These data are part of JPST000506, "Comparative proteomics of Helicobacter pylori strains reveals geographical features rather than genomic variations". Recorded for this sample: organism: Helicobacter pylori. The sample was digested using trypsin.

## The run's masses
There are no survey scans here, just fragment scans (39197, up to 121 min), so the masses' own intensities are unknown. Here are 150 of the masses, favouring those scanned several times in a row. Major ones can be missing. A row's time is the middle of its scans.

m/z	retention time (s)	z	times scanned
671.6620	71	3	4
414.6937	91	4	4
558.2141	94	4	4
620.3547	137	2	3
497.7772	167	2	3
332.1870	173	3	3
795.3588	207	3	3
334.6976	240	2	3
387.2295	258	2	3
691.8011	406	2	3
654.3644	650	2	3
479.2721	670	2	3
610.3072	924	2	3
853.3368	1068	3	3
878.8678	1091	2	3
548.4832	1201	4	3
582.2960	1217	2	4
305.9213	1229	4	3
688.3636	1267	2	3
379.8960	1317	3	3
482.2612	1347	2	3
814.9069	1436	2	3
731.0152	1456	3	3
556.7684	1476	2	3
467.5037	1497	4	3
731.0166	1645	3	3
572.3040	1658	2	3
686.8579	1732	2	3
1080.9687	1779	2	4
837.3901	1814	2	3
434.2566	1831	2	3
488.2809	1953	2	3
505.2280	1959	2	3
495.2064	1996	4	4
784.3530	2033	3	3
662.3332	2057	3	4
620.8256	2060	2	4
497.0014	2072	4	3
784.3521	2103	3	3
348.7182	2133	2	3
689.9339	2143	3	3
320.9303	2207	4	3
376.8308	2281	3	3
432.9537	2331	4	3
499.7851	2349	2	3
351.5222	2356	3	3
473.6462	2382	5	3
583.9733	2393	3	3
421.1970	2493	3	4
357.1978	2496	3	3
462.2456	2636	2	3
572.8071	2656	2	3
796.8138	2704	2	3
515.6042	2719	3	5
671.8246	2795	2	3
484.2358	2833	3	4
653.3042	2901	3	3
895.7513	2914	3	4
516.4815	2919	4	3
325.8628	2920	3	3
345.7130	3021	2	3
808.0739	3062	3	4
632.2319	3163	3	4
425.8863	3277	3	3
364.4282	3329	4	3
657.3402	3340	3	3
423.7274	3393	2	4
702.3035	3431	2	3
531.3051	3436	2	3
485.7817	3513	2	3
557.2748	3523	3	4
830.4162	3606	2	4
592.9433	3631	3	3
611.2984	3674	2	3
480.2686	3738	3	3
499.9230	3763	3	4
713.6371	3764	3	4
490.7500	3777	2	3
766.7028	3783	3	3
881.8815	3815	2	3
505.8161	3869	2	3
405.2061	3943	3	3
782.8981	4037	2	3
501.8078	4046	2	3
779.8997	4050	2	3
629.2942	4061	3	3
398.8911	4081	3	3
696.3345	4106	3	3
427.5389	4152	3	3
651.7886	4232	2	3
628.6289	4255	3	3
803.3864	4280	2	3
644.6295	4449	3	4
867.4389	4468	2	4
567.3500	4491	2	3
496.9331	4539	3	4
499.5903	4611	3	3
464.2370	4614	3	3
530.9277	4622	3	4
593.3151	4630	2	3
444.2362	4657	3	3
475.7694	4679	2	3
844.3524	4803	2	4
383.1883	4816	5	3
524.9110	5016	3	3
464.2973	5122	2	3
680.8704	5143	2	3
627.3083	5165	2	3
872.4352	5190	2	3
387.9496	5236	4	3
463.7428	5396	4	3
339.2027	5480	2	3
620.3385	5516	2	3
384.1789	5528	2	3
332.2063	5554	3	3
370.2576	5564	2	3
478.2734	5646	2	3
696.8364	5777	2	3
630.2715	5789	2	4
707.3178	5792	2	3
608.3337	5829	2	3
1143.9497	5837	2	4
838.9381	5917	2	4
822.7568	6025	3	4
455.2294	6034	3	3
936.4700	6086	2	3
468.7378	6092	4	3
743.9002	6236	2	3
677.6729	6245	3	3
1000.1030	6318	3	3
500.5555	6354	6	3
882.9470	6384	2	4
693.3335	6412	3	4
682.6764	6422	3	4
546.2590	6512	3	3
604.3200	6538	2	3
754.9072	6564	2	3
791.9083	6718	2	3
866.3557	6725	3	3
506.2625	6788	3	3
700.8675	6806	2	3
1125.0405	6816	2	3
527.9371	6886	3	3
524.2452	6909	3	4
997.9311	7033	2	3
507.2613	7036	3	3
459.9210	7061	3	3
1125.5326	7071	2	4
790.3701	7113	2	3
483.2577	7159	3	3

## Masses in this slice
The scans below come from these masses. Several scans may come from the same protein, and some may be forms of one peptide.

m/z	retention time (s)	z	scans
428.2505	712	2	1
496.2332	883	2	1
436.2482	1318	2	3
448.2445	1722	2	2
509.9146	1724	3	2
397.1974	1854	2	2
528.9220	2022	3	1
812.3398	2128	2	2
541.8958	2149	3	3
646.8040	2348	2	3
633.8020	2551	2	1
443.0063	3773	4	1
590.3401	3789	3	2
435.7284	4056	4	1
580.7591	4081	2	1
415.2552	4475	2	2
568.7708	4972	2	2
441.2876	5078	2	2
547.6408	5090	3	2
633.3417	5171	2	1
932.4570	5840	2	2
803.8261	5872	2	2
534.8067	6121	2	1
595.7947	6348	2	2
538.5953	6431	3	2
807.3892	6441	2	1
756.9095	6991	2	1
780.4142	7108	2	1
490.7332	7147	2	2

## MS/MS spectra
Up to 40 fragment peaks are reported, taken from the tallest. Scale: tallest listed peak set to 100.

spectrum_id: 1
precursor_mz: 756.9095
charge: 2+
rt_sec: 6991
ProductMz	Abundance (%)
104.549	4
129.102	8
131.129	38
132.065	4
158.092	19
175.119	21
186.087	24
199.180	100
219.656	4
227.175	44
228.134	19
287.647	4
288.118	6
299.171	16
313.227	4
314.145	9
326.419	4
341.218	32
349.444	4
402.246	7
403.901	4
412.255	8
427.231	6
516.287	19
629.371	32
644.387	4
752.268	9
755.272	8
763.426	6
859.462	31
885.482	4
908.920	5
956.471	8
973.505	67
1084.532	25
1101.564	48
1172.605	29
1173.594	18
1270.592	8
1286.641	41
What it could be:
- IINAQNTEINNLR [very high, 99%]
Fragment ions: 158.09 -> y1-NH3, 175.12 -> y1, 186.09 -> internal-NA, 199.18 -> a2, 227.18 -> b2, 228.13 -> internal-IN, 299.17 -> internal-INA, 313.23 -> a3, 314.15 -> internal-NAQ, 341.22 -> b3, 402.25 -> y3, 412.26 -> b4, 427.23 -> internal-INAQ, 516.29 -> y4, 629.37 -> y5, 859.46 -> y7, 956.47 -> y8-NH3, 973.51 -> y8, 1084.53 -> y9-NH3, 1101.56 -> y9, 1172.61 -> y10, 1286.64 -> y11

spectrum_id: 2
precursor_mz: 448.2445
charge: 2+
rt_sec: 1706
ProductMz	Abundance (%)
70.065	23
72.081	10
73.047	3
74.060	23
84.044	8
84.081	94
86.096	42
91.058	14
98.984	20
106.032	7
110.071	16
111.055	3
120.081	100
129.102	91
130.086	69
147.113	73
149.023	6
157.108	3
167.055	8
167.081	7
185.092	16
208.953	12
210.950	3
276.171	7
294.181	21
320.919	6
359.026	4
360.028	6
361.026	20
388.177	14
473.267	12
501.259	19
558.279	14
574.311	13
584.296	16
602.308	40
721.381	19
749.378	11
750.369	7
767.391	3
What it could be:
- RC(+57.02)ALTFK [very high, 98%]
Fragment ions: 74.06 -> imm T, 84.08 -> imm K-NH3, 86.10 -> imm L/I, 120.08 -> imm F, 129.10 -> y1-H2O, 130.09 -> y1-NH3, 147.11 -> y1, 276.17 -> y2-H2O, 294.18 -> y2, 388.18 -> b3, 473.27 -> a4, 501.26 -> b4, 574.31 -> a5, 584.30 -> b5-H2O, 602.31 -> b5, 721.38 -> a6, 749.38 -> b6

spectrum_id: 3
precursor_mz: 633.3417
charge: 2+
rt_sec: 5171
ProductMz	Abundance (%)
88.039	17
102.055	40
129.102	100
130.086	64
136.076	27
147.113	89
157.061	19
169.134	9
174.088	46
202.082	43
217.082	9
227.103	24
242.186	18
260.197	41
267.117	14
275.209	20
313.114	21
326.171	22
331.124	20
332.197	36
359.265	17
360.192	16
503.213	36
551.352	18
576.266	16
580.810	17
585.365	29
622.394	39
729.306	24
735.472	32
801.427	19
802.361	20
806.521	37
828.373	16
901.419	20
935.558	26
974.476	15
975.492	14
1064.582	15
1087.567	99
What it could be:
- NSEEAIAYLKK [very high, 99%]
Fragment ions: 102.06 -> imm E, 129.10 -> y1-H2O, 130.09 -> y1-NH3, 136.08 -> imm Y, 147.11 -> y1, 174.09 -> a2, 202.08 -> b2, 217.08 -> internal-SE, 242.19 -> internal-LK, 275.21 -> y2, 313.11 -> b3-H2O, 331.12 -> b3, 551.35 -> y4, 622.39 -> y5, 735.47 -> y6, 806.52 -> y7, 935.56 -> y8, 1064.58 -> y9

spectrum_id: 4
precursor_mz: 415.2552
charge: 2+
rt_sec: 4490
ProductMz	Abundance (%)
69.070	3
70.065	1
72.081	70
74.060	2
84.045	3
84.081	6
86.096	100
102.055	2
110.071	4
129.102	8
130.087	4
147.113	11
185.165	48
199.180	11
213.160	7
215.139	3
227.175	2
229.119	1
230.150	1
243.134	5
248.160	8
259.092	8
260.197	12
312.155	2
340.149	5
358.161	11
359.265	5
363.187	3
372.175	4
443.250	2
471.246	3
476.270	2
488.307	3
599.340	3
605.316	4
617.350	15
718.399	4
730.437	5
What it could be:
- VIEEVLK [very high, 99%]
Fragment ions: 72.08 -> imm V, 84.05 -> imm E-H2O, 84.08 -> imm K-NH3, 86.10 -> imm L/I, 102.06 -> imm E, 129.10 -> y1-H2O, 130.09 -> y1-NH3, 147.11 -> y1, 185.17 -> a2, 213.16 -> b2, 215.14 -> internal-IE-CO, 229.12 -> internal-EV, 243.13 -> internal-IE, 259.09 -> internal-EE, 260.20 -> y2, 340.15 -> internal-EEV-H2O, 358.16 -> internal-EEV, 359.27 -> y3, 372.18 -> internal-IEE, 443.25 -> a4, 471.25 -> b4, 488.31 -> y4, 599.34 -> y5-H2O, 617.35 -> y5, 730.44 -> y6

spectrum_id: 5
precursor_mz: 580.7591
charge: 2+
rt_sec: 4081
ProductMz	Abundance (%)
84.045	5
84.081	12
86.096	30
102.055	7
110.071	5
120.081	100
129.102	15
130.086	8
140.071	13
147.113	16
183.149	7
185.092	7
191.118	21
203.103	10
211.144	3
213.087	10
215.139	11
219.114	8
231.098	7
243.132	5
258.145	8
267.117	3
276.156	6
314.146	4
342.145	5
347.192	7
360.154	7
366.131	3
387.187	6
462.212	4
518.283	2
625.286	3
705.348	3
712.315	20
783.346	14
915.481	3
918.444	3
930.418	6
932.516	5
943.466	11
What it could be:
- ETFASYDAEK [very high, 99%]
Fragment ions: 84.05 -> imm E-H2O, 84.08 -> imm K-NH3, 102.06 -> a1, 120.08 -> imm F, 129.10 -> y1-H2O, 130.09 -> y1-NH3, 147.11 -> y1, 191.12 -> internal-FA-CO, 203.10 -> a2, 213.09 -> b2-H2O, 219.11 -> internal-FA, 231.10 -> b2, 258.15 -> y2-H2O, 276.16 -> y2, 347.19 -> y3, 360.15 -> b3-H2O, 366.13 -> internal-SYD, 462.21 -> y4, 625.29 -> y5, 712.32 -> y6, 783.35 -> y7, 930.42 -> y8

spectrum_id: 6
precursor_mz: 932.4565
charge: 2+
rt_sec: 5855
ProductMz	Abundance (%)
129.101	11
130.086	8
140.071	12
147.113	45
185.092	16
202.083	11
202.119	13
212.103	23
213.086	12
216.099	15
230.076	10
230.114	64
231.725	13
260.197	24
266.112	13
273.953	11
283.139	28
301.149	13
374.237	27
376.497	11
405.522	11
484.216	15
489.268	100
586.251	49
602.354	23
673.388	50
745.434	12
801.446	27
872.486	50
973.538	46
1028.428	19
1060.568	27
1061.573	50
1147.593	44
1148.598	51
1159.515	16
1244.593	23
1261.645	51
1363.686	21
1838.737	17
What it could be:
- QTASNTNSSTAQAIDNLK [very high, 99%]
Fragment ions: 129.10 -> y1-H2O, 130.09 -> y1-NH3, 147.11 -> y1, 202.08 -> internal-SN, 202.12 -> a2, 212.10 -> b2-H2O, 213.09 -> b2-NH3, 216.10 -> internal-NT, 230.08 -> internal-DN, 230.11 -> b2, 260.20 -> y2, 283.14 -> b3-H2O, 301.15 -> b3, 374.24 -> y3, 484.22 -> b5-H2O, 489.27 -> y4, 586.25 -> b6-NH3, 602.35 -> y5, 673.39 -> y6, 801.45 -> y7, 872.49 -> y8, 973.54 -> y9, 1060.57 -> y10, 1147.59 -> y11, 1148.60 -> y11+i, 1261.65 -> y12

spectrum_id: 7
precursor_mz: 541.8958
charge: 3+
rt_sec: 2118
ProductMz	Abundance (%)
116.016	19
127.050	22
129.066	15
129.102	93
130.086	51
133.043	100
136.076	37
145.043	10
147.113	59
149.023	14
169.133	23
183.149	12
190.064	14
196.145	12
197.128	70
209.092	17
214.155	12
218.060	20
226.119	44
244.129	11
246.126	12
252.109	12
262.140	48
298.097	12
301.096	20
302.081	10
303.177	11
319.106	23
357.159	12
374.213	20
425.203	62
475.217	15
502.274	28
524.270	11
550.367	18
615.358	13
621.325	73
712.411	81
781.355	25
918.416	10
What it could be:
- C(+57.02)GTC(+57.02)LNHC(+57.02)PVYDK [very high, 99%]
Fragment ions: 129.10 -> y1-H2O, 130.09 -> y1-NH3, 133.04 -> a1, 136.08 -> imm Y, 147.11 -> y1, 169.13 -> internal-PV-CO, 190.06 -> a2, 197.13 -> internal-PV, 218.06 -> b2, 244.13 -> y2-H2O, 252.11 -> internal-NH, 262.14 -> y2, 298.10 -> internal-HC(+57.02), 301.10 -> b3-H2O, 319.11 -> b3, 357.16 -> internal-C(+57.02)PV, 425.20 -> y3, 475.22 -> internal-PVYD, 524.27 -> y4, 621.33 -> y5, 781.36 -> y6, 918.42 -> y7

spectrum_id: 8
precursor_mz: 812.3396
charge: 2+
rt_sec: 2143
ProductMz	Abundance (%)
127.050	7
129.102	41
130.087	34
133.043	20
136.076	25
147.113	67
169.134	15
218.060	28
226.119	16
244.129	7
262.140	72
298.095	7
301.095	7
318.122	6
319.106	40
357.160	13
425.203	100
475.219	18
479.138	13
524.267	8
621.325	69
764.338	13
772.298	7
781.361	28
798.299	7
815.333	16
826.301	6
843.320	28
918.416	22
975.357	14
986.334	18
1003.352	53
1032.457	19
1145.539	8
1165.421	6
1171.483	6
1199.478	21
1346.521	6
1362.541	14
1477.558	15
The same neutral mass as scan 7, at another charge and at about the same time. Recurring here: scan 7's b3, y1, y2, y3, y4, y5, y6 and y7.
What it could be:
- C(+57.02)GTC(+57.02)LNHC(+57.02)PVYDK [very high, 99%]
Fragment ions: 129.10 -> y1-H2O, 130.09 -> y1-NH3, 133.04 -> a1, 136.08 -> imm Y, 147.11 -> y1, 218.06 -> b2, 244.13 -> y2-H2O, 262.14 -> y2, 298.10 -> internal-HC(+57.02), 301.10 -> b3-H2O, 319.11 -> b3, 357.16 -> internal-C(+57.02)PV, 425.20 -> y3, 475.22 -> internal-PVYD, 479.14 -> b4, 524.27 -> y4, 621.33 -> y5, 764.34 -> y6-NH3, 781.36 -> y6, 815.33 -> a7, 826.30 -> b7-NH3, 843.32 -> b7, 918.42 -> y7, 975.36 -> a8, 986.33 -> b8-NH3, 1003.35 -> b8, 1032.46 -> y8, 1145.54 -> y9, 1171.48 -> a10, 1199.48 -> b10, 1362.54 -> b11, 1477.56 -> b12

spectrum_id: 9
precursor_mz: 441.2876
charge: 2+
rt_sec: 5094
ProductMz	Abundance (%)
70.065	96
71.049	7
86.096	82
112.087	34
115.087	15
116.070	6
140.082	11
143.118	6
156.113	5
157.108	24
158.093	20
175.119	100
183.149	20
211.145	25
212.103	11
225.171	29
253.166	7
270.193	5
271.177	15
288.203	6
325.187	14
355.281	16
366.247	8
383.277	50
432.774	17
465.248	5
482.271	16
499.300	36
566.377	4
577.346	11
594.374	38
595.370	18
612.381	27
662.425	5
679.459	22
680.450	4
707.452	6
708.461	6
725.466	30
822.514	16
What it could be:
- RLLPNLR [very high, 99%]
Fragment ions: 70.07 -> imm P, 86.10 -> imm L/I, 112.09 -> imm R-NH3, 157.11 -> y1-H2O, 158.09 -> y1-NH3, 175.12 -> y1, 183.15 -> internal-LP-CO, 211.15 -> internal-LP, 212.10 -> internal-PN, 253.17 -> b2-NH3, 270.19 -> b2, 271.18 -> y2-NH3, 288.20 -> y2, 325.19 -> internal-LPN, 355.28 -> a3, 366.25 -> b3-NH3, 383.28 -> b3, 432.77 -> precursor-NH3^2, 482.27 -> y4-NH3, 499.30 -> y4, 566.38 -> a5, 577.35 -> b5-NH3, 594.37 -> b5, 612.38 -> y5, 679.46 -> a6, 707.45 -> b6, 725.47 -> y6

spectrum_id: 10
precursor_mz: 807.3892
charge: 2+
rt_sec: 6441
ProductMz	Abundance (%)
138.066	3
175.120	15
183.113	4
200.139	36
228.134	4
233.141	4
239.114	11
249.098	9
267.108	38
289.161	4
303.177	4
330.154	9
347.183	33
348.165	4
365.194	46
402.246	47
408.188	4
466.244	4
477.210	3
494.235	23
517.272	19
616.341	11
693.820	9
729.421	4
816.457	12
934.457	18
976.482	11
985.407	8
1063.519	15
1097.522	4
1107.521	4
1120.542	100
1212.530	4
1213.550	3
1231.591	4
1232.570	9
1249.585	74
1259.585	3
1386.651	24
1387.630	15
What it could be:
- NIHEGSC(+57.02)SLVDLNR [very high, 99%]
Fragment ions: 175.12 -> y1, 200.14 -> a2, 228.13 -> b2, 239.11 -> internal-HE-CO, 249.10 -> internal-HE-H2O, 267.11 -> internal-HE, 289.16 -> y2, 347.18 -> b3-H2O, 348.17 -> b3-NH3, 365.19 -> b3, 402.25 -> y3, 466.24 -> a4, 477.21 -> b4-NH3, 494.24 -> b4, 517.27 -> y4, 616.34 -> y5, 693.82 -> y12^2, 729.42 -> y6, 816.46 -> y7, 976.48 -> y8, 1063.52 -> y9, 1120.54 -> y10, 1212.53 -> b11, 1249.59 -> y11, 1386.65 -> y12

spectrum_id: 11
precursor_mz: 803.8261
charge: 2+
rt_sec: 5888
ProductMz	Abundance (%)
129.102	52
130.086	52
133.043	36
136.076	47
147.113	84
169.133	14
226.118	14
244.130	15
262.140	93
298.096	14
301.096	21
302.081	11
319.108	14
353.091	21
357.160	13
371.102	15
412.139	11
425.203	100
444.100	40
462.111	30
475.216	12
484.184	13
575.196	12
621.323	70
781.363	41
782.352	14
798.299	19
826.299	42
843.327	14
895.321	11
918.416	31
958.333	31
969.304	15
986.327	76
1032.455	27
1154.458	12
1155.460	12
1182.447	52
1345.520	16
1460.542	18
What it could be: no reliable match

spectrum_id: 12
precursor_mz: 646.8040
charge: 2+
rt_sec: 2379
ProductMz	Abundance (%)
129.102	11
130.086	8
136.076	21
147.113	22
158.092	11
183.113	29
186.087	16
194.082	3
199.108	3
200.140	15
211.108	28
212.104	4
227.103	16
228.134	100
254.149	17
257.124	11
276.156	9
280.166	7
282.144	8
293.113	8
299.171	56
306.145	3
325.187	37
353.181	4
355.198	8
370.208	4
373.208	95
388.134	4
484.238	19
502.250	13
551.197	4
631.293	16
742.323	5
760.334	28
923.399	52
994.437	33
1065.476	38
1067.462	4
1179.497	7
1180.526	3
What it could be:
- LNAAYEEEPEK [very high, 99%]
Fragment ions: 129.10 -> y1-H2O, 130.09 -> y1-NH3, 136.08 -> imm Y, 147.11 -> y1, 158.09 -> internal-NA-CO, 186.09 -> internal-NA, 199.11 -> internal-EP-CO, 200.14 -> a2, 211.11 -> b2-NH3, 227.10 -> internal-EP, 228.13 -> b2, 257.12 -> internal-NAA, 276.16 -> y2, 282.14 -> b3-NH3, 293.11 -> internal-YE, 299.17 -> b3, 306.15 -> internal-AAY, 353.18 -> b4-NH3, 355.20 -> y3-H2O, 370.21 -> b4, 373.21 -> y3, 388.13 -> internal-EEE, 484.24 -> y4-H2O, 502.25 -> y4, 551.20 -> internal-YEEE, 631.29 -> y5, 742.32 -> y6-H2O, 760.33 -> y6, 923.40 -> y7, 994.44 -> y8, 1065.48 -> y9

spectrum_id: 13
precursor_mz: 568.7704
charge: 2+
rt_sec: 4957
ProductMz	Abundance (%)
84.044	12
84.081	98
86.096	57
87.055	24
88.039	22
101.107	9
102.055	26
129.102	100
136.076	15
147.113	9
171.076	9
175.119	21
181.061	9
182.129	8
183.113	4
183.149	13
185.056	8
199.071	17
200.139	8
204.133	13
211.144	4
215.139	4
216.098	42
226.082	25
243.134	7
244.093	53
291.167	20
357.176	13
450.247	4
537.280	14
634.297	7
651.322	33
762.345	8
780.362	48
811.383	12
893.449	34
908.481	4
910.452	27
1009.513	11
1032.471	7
What it could be:
- NELENSFQR [very high, 99%]
Fragment ions: 84.04 -> imm E-H2O, 86.10 -> imm L/I, 87.06 -> a1, 102.06 -> imm E, 175.12 -> y1, 215.14 -> internal-EL-CO, 216.10 -> a2, 226.08 -> b2-H2O, 243.13 -> internal-EL, 244.09 -> b2, 357.18 -> b3, 450.25 -> y3, 537.28 -> y4, 634.30 -> y5-NH3, 651.32 -> y5, 780.36 -> y6, 893.45 -> y7

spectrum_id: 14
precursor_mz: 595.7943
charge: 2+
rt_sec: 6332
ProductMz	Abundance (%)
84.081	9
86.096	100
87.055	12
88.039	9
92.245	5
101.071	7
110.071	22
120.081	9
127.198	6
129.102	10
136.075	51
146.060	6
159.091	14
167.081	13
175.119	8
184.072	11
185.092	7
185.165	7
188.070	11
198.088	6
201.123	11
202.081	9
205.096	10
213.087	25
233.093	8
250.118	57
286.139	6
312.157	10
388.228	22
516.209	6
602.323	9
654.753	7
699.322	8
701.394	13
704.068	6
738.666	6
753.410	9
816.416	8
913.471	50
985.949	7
What it could be:
- NYPDVVDGGVR [high, 95%]
Fragment ions: 87.06 -> a1, 88.04 -> imm D, 136.08 -> imm Y, 175.12 -> y1, 250.12 -> a2, 312.16 -> internal-PDV, 388.23 -> y4, 602.32 -> y6, 701.39 -> y7, 816.42 -> y8, 913.47 -> y9

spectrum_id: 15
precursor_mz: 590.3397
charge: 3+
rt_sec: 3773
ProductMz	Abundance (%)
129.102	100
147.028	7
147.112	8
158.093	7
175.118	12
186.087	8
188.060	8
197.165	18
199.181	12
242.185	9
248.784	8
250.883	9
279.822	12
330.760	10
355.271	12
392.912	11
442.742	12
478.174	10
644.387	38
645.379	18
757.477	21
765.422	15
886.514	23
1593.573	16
What it could be:
- KIINAQNTEINNLRK [high, 90%]
Fragment ions: 129.10 -> y1-H2O, 147.11 -> y1, 242.19 -> b2, 355.27 -> b3, 644.39 -> y5, 757.48 -> y6, 765.42 -> b7-NH3, 886.51 -> y7

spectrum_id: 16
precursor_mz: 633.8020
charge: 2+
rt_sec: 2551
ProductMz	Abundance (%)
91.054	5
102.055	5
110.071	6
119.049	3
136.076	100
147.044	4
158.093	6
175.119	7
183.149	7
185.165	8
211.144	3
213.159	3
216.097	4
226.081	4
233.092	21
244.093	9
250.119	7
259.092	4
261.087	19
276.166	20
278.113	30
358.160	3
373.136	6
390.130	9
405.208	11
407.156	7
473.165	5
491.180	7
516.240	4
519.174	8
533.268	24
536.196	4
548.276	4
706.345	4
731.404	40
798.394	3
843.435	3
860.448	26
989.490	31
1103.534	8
What it could be:
- YNEEVVQETR [very high, 99%]
Fragment ions: 102.06 -> imm E, 136.08 -> imm Y, 158.09 -> y1-NH3, 175.12 -> y1, 216.10 -> internal-NE-CO, 226.08 -> internal-NE-H2O, 244.09 -> internal-NE, 250.12 -> a2, 259.09 -> internal-EE, 261.09 -> b2-NH3, 276.17 -> y2, 278.11 -> b2, 358.16 -> internal-EEV, 373.14 -> internal-NEE, 390.13 -> b3-NH3, 405.21 -> y3, 407.16 -> b3, 516.24 -> y4-NH3, 519.17 -> b4-NH3, 533.27 -> y4, 536.20 -> b4, 731.40 -> y6, 860.45 -> y7, 989.49 -> y8, 1103.53 -> y9

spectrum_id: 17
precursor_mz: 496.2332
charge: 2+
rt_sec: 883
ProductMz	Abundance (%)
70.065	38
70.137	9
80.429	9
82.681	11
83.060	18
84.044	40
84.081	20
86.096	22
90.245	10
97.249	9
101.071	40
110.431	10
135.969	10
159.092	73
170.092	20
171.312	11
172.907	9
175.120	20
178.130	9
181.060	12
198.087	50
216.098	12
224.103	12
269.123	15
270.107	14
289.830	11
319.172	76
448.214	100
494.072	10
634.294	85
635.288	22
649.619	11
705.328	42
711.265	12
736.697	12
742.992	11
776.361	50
What it could be:
- QSAAWESGR [very high, 99%]
Fragment ions: 84.04 -> imm E-H2O, 101.07 -> a1, 159.09 -> imm W, 175.12 -> y1, 198.09 -> b2-H2O, 216.10 -> b2, 269.12 -> b3-H2O, 270.11 -> b3-NH3, 319.17 -> y3, 448.21 -> y4, 634.29 -> y5, 705.33 -> y6, 776.36 -> y7

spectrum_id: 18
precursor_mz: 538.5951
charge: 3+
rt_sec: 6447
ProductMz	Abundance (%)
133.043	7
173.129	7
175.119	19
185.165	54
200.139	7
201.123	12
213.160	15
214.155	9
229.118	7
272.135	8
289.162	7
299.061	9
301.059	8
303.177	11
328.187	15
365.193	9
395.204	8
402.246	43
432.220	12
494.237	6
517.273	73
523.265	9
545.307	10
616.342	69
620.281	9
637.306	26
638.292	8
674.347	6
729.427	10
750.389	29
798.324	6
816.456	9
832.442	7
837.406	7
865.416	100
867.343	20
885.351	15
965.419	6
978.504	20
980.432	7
The same neutral mass as scan 10, at another charge and at about the same time. Recurring here: that scan's b4, y1, y2, y3, y4, y5, y6 and y7.
What it could be:
- NIHEGSC(+57.02)SLVDLNR [very high, 99%]
Fragment ions: 133.04 -> imm C(cam), 173.13 -> internal-SL-CO, 175.12 -> y1, 185.17 -> internal-LV-CO, 200.14 -> a2, 201.12 -> internal-SL, 213.16 -> internal-LV, 229.12 -> internal-DL, 272.14 -> y2-NH3, 289.16 -> y2, 328.19 -> internal-LVD, 365.19 -> b3, 402.25 -> y3, 494.24 -> b4, 517.27 -> y4, 616.34 -> y5, 620.28 -> b6-H2O, 638.29 -> b6, 729.43 -> y6, 798.32 -> b7, 816.46 -> y7, 867.34 -> b8-H2O, 885.35 -> b8, 980.43 -> b9-H2O

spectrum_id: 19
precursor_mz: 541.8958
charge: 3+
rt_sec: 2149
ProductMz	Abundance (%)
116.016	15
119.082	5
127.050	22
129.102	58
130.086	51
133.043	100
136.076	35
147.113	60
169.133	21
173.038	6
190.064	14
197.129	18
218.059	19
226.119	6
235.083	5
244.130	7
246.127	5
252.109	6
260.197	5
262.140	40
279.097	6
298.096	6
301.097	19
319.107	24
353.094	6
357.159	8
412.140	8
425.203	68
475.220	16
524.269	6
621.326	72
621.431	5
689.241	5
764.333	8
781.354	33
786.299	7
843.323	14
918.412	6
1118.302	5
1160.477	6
Same precursor as scan 7. The peaks in common include scan 7's b3, y1, y2, y3, y4, y5, y6 and y7.
What it could be:
- C(+57.02)GTC(+57.02)LNHC(+57.02)PVYDK [very high, 99%]
Fragment ions: 129.10 -> y1-H2O, 130.09 -> y1-NH3, 133.04 -> a1, 136.08 -> imm Y, 147.11 -> y1, 169.13 -> internal-PV-CO, 190.06 -> a2, 197.13 -> internal-PV, 218.06 -> b2, 244.13 -> y2-H2O, 252.11 -> internal-NH, 262.14 -> y2, 279.10 -> internal-YD, 298.10 -> internal-HC(+57.02), 301.10 -> b3-H2O, 319.11 -> b3, 357.16 -> internal-C(+57.02)PV, 412.14 -> internal-NHC(+57.02), 425.20 -> y3, 475.22 -> internal-PVYD, 524.27 -> y4, 621.33 -> y5, 689.24 -> b6-NH3, 764.33 -> y6-NH3, 781.35 -> y6, 843.32 -> b7, 918.41 -> y7

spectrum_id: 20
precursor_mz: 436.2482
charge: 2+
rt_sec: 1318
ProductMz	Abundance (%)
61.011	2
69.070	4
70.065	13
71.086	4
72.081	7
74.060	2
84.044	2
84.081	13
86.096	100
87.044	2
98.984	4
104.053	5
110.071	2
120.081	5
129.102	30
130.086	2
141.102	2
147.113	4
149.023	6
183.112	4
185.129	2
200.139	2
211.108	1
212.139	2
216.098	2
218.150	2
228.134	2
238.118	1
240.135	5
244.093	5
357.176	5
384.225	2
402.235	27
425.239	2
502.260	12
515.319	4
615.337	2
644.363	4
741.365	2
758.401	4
What it could be:
- INELPSAK [very high, 99%]
Fragment ions: 70.07 -> imm P, 84.04 -> imm E-H2O, 84.08 -> imm K-NH3, 86.10 -> imm L/I, 129.10 -> y1-H2O, 130.09 -> y1-NH3, 147.11 -> y1, 200.14 -> a2, 211.11 -> b2-NH3, 216.10 -> internal-NE-CO, 218.15 -> y2, 228.13 -> b2, 244.09 -> internal-NE, 357.18 -> b3, 384.23 -> y4-H2O, 402.24 -> y4, 515.32 -> y5, 644.36 -> y6, 758.40 -> y7

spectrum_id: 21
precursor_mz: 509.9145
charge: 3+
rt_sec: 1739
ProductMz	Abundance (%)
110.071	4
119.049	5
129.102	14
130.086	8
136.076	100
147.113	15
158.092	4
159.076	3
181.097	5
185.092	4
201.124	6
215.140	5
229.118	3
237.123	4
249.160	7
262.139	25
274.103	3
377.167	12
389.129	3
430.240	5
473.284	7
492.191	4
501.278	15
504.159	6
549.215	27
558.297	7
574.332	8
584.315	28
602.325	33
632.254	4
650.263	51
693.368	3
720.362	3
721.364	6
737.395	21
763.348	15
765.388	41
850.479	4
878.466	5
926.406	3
What it could be:
- RVSSATYITGDDDK [very high, 99%]
Fragment ions: 129.10 -> y1-H2O, 130.09 -> y1-NH3, 136.08 -> imm Y, 147.11 -> y1, 159.08 -> internal-SA, 215.14 -> internal-IT, 262.14 -> y2, 274.10 -> internal-TGD, 377.17 -> y3, 389.13 -> internal-TGDD, 430.24 -> b4, 473.28 -> a5, 492.19 -> y4, 501.28 -> b5, 549.22 -> y5, 574.33 -> a6, 584.32 -> b6-H2O, 602.33 -> b6, 632.25 -> y6-H2O, 650.26 -> y6, 737.40 -> a7, 763.35 -> y7, 765.39 -> b7, 850.48 -> a8, 878.47 -> b8, 926.41 -> y8

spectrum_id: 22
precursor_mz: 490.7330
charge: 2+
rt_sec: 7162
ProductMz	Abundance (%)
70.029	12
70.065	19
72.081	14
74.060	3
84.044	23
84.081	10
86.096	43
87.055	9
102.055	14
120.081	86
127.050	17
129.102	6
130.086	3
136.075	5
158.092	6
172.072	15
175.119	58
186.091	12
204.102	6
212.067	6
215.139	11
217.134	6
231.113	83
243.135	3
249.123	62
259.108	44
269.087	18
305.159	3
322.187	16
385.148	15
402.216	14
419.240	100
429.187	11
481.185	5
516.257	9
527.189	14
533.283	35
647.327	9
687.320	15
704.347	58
What it could be:
- EFGNNPFR [very high, 99%]
Fragment ions: 70.07 -> imm P, 84.04 -> imm E-H2O, 87.06 -> imm N, 102.06 -> a1, 120.08 -> imm F, 158.09 -> y1-NH3, 172.07 -> internal-GN, 175.12 -> y1, 249.12 -> a2, 259.11 -> b2-H2O, 305.16 -> y2-NH3, 322.19 -> y2, 402.22 -> y3-NH3, 419.24 -> y3, 516.26 -> y4-NH3, 533.28 -> y4, 647.33 -> y5, 687.32 -> y6-NH3, 704.35 -> y6

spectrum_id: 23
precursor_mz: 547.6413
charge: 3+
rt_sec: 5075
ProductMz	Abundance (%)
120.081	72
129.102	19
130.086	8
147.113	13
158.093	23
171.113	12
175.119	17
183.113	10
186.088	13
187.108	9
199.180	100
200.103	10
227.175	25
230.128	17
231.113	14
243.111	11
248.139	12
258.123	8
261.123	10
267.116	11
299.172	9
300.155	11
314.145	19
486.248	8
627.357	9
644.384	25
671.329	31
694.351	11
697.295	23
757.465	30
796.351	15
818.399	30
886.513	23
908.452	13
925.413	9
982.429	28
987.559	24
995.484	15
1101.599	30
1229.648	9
Relative to scan 15, the neutral mass is about 128.10 Da lighter. Shared peaks include that scan's y1, y5, y6 and y7. Moved by the same mass: that scan's b3 to 227.18 (b2 here).
What it could be:
- IINAQNTEINNLRK [very high, 99%]
Fragment ions: 129.10 -> y1-H2O, 130.09 -> y1-NH3, 147.11 -> y1, 199.18 -> a2, 227.18 -> b2, 299.17 -> internal-INA, 314.15 -> internal-NAQ, 627.36 -> y5-NH3, 644.38 -> y5, 757.47 -> y6, 886.51 -> y7, 987.56 -> y8, 1101.60 -> y9, 1229.65 -> y10
Likely also present: LGEVC(+57.02)DFQK (2+), giving 171.11 -> b2, 300.16 -> b3, 697.30 -> y5, 925.41 -> y7, 982.43 -> y8

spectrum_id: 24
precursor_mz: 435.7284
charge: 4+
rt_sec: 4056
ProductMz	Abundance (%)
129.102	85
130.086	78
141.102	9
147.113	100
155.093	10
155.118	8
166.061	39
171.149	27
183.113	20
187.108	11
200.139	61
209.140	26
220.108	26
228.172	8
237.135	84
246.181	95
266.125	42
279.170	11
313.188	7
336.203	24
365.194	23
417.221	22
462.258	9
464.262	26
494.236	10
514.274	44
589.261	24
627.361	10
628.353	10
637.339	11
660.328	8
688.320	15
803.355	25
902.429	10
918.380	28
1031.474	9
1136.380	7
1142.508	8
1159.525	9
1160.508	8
What it could be:
- VVHQLDDVTRDSEVK [high, 85%]
- VHVQLDDVTRDSEVK [very low, 5%]
These differ by one swap of neighbours.
Fragment ions (top candidate): 129.10 -> y1-H2O, 130.09 -> y1-NH3, 147.11 -> y1, 171.15 -> a2, 228.17 -> y2-H2O, 246.18 -> y2, 336.20 -> b3, 365.19 -> internal-VHQ, 462.26 -> y4, 464.26 -> b4, 494.24 -> internal-HQLD

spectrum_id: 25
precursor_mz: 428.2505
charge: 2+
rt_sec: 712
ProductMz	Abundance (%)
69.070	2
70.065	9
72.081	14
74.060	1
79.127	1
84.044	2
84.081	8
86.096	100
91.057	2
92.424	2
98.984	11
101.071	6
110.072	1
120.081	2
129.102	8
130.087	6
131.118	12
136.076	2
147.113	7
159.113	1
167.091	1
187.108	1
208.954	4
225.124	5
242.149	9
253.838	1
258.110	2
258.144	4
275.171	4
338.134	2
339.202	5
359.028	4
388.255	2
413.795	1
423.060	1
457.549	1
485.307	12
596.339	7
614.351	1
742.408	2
What it could be:
- IQEPLQK [very high, 99%]
Fragment ions: 70.07 -> imm P, 84.04 -> imm E-H2O, 84.08 -> imm K-NH3, 86.10 -> imm L/I, 101.07 -> imm Q, 129.10 -> y1-H2O, 130.09 -> y1-NH3, 147.11 -> y1, 225.12 -> b2-NH3, 242.15 -> b2, 258.11 -> internal-QE, 258.14 -> y2-NH3, 275.17 -> y2, 339.20 -> internal-PLQ, 388.26 -> y3, 485.31 -> y4, 596.34 -> y5-H2O, 614.35 -> y5, 742.41 -> y6

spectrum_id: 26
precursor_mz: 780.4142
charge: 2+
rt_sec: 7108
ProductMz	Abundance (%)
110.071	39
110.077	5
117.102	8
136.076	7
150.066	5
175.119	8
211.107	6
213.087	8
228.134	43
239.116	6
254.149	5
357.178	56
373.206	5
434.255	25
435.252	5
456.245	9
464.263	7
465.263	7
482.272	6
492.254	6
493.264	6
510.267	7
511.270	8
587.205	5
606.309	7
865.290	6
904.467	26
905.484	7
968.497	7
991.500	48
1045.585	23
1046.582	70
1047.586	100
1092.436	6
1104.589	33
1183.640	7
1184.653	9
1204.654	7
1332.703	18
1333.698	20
What it could be:
- VQEVLSGQLGDMRK [very high, 99%]
Fragment ions: 211.11 -> b2-NH3, 228.13 -> b2, 357.18 -> b3, 434.26 -> y3, 456.25 -> b4, 606.31 -> y5, 904.47 -> y8, 991.50 -> y9, 1104.59 -> y10, 1332.70 -> y12, 1333.70 -> y12+i

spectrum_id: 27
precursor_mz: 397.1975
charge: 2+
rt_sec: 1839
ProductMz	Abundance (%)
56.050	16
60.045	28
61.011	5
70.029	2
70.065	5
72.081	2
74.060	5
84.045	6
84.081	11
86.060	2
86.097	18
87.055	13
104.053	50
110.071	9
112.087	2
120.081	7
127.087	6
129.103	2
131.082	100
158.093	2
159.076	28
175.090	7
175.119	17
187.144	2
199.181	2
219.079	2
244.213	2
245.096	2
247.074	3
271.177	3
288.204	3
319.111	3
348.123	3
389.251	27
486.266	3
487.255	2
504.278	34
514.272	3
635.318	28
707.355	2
What it could be:
- SAMDTLR [very high, 99%]
Fragment ions: 60.05 -> a1, 74.06 -> imm T, 86.10 -> imm L/I, 104.05 -> imm M, 112.09 -> imm R-NH3, 131.08 -> a2, 158.09 -> y1-NH3, 159.08 -> b2, 175.12 -> y1, 219.08 -> internal-MD-CO, 247.07 -> internal-MD, 271.18 -> y2-NH3, 288.20 -> y2, 348.12 -> internal-MDT, 389.25 -> y3, 486.27 -> y4-H2O, 487.26 -> y4-NH3, 504.28 -> y4, 635.32 -> y5

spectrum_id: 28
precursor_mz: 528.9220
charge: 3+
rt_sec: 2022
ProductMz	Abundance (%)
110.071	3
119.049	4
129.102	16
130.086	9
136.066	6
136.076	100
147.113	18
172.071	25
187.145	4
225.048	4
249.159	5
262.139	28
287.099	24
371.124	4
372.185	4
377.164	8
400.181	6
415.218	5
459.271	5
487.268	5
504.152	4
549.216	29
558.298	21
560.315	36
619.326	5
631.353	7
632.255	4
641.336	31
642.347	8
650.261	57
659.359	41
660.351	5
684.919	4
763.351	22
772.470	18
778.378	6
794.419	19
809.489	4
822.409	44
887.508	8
Against scan 21, the neutral mass is about 57.02 Da heavier. The peaks in common include scan 21's y1, y2, y3, y5, y6 and y7. Moved by the same mass: that scan's b4 to 487.27, b5 to 558.30, b6 to 659.36, b7 to 822.41.
What it could be:
- (+57.02)-RVSSATYITGDDDK [low, 60%]
- other [low, 40%]
Fragment ions: 129.10 -> y1-H2O, 130.09 -> y1-NH3, 136.08 -> imm Y, 147.11 -> y1, 262.14 -> y2, 377.16 -> y3, 487.27 -> b4, 549.22 -> y5, 558.30 -> b5, 631.35 -> a6, 632.26 -> y6-H2O, 641.34 -> b6-H2O, 650.26 -> y6, 659.36 -> b6, 763.35 -> y7, 794.42 -> a7, 822.41 -> b7

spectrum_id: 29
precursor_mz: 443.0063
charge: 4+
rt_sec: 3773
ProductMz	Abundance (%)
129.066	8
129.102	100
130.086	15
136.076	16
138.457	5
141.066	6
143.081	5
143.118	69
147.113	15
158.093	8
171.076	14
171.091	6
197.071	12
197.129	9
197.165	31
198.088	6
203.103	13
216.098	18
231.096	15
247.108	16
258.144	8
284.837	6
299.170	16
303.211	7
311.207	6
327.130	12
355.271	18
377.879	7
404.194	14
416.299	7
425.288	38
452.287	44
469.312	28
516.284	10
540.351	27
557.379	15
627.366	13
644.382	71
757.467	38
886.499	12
Same neutral mass as scan 15, in a different charge state and at about the same time. Recurring here: scan 15's b3, y1, y5, y6 and y7.
What it could be:
- KIINAQNTEINNLRK [very high, 99%]
Fragment ions: 129.10 -> y1-H2O, 130.09 -> y1-NH3, 147.11 -> y1, 299.17 -> internal-INA, 303.21 -> y2, 355.27 -> b3, 416.30 -> y3, 452.29 -> b4-NH3, 469.31 -> b4, 540.35 -> b5, 627.37 -> y5-NH3, 644.38 -> y5, 757.47 -> y6, 886.50 -> y7

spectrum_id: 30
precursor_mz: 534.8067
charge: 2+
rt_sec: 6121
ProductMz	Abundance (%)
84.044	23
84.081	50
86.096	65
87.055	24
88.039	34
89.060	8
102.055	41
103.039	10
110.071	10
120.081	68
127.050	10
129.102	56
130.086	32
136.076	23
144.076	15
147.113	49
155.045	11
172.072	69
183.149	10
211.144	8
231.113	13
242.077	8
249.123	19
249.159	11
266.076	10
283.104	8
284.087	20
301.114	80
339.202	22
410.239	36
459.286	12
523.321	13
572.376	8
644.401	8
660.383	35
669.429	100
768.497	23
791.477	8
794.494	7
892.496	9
What it could be:
- NGEVPIQALK [very high, 99%]
Fragment ions: 84.04 -> imm E-H2O, 84.08 -> imm K-NH3, 86.10 -> imm L/I, 87.06 -> a1, 102.06 -> imm E, 129.10 -> y1-H2O, 130.09 -> y1-NH3, 144.08 -> a2, 147.11 -> y1, 155.05 -> b2-NH3, 172.07 -> b2, 183.15 -> internal-PI-CO, 211.14 -> internal-PI, 283.10 -> b3-H2O, 284.09 -> b3-NH3, 301.11 -> b3, 339.20 -> internal-PIQ, 410.24 -> internal-PIQA, 523.32 -> internal-PIQAL, 572.38 -> y5, 669.43 -> y6, 768.50 -> y7

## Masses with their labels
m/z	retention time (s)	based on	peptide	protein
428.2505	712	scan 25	IQEPLQK	Chemotaxis protein (A0AAE7PHN8)
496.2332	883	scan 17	QSAAWESGR	a variant or close relative of gatB
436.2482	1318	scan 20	INELPSAK	gatB
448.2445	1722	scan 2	RC(+57.02)ALTFK	rpmB
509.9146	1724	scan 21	RVSSATYITGDDDK	Chemotaxis protein (A0AAE7PHN8)
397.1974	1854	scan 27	SAMDTLR	Iron-sulfur cluster-binding protein (A0A438W3E0)
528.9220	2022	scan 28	(+57.02)-RVSSATYITGDDDK (uncertain)	Chemotaxis protein (A0AAE7PHN8), if the peptide is right
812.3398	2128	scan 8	C(+57.02)GTC(+57.02)LNHC(+57.02)PVYDK	Iron-sulfur cluster-binding protein (A0A438W3E0)
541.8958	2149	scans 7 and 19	C(+57.02)GTC(+57.02)LNHC(+57.02)PVYDK	Iron-sulfur cluster-binding protein (A0A438W3E0)
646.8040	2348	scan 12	LNAAYEEEPEK	Iron-sulfur cluster-binding protein (A0A438W3E0)
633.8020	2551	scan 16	YNEEVVQETR	gatB
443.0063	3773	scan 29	KIINAQNTEINNLRK	Tat pathway signal sequence domain protein (A0A1A9H8K6)
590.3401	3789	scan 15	KIINAQNTEINNLRK	Tat pathway signal sequence domain protein (A0A1A9H8K6)
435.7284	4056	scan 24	VVHQLDDVTRDSEVK	Chemotaxis protein (A0AAE7PHN8)
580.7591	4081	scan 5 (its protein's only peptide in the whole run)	ETFASYDAEK	Hydrogenase formation protein HypD (A0AB73RYQ2) (rests on one peptide)
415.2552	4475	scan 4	VIEEVLK	gatB
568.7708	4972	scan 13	NELENSFQR	a variant or close relative of Cell division protein FstH (A0A2A6XEN4)
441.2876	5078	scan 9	RLLPNLR	rpmB
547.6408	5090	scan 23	IINAQNTEINNLRK	Tat pathway signal sequence domain protein (A0A1A9H8K6)
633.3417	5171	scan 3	NSEEAIAYLKK	gatB
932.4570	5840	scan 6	QTASNTNSSTAQAIDNLK	Outer membrane protein (A0A7K1NYW6)
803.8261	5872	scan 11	not assigned	-
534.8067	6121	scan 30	NGEVPIQALK	Uncharacterized protein (A0AB36S3E6)
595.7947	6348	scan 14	NYPDVVDGGVR	N-acetylmuramoyl-L-alanine amidase (A0A1A9HAK5)
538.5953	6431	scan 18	NIHEGSC(+57.02)SLVDLNR	a variant or close relative of gatB
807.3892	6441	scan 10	NIHEGSC(+57.02)SLVDLNR	a variant or close relative of gatB
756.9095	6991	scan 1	IINAQNTEINNLR	Tat pathway signal sequence domain protein (A0A1A9H8K6)
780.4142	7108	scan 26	VQEVLSGQLGDMRK	Tat pathway signal sequence domain protein (A0A1A9H8K6)
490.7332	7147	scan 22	EFGNNPFR	Outer membrane protein (A0A7K1NYW6)

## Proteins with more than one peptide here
- Scans 1, 15, 23, 26 and 29: 4 peptides of Tat pathway signal sequence domain protein (AA973_02775, A0A1A9H8K6). These scans cover residues 40-68 of its 88 residues.
- Scans 2 and 9: 2 peptides of Large ribosomal subunit protein bL28 (rpmB, P66142). These scans cover residues 4-10 and 28-34 of its 62 residues.
- Scans 3, 4, 10, 16, 17, 18 and 20: 6 peptides of Aspartyl/glutamyl-tRNA(Asn/Gln) amidotransferase subunit B (gatB, O25372) or of its close relatives.
- Scans 6 and 22: 2 peptides of Outer membrane protein (F7218_00640, A0A7K1NYW6). These scans cover residues 64-81 and 308-315 of its 491 residues.
- Scans 7, 8, 12, 19 and 27: 3 peptides of Iron-sulfur cluster-binding protein (DD776_01115, A0A438W3E0). These scans cover residues 29-35, 174-184 and 317-329 of its 481 residues.
- Scans 21, 24 and 25: 3 peptides of Chemotaxis protein (HG562_00790, A0AAE7PHN8). These scans cover residues 73-87, 112-118 and 208-221 of its 239 residues. Scan 28 may belong here too.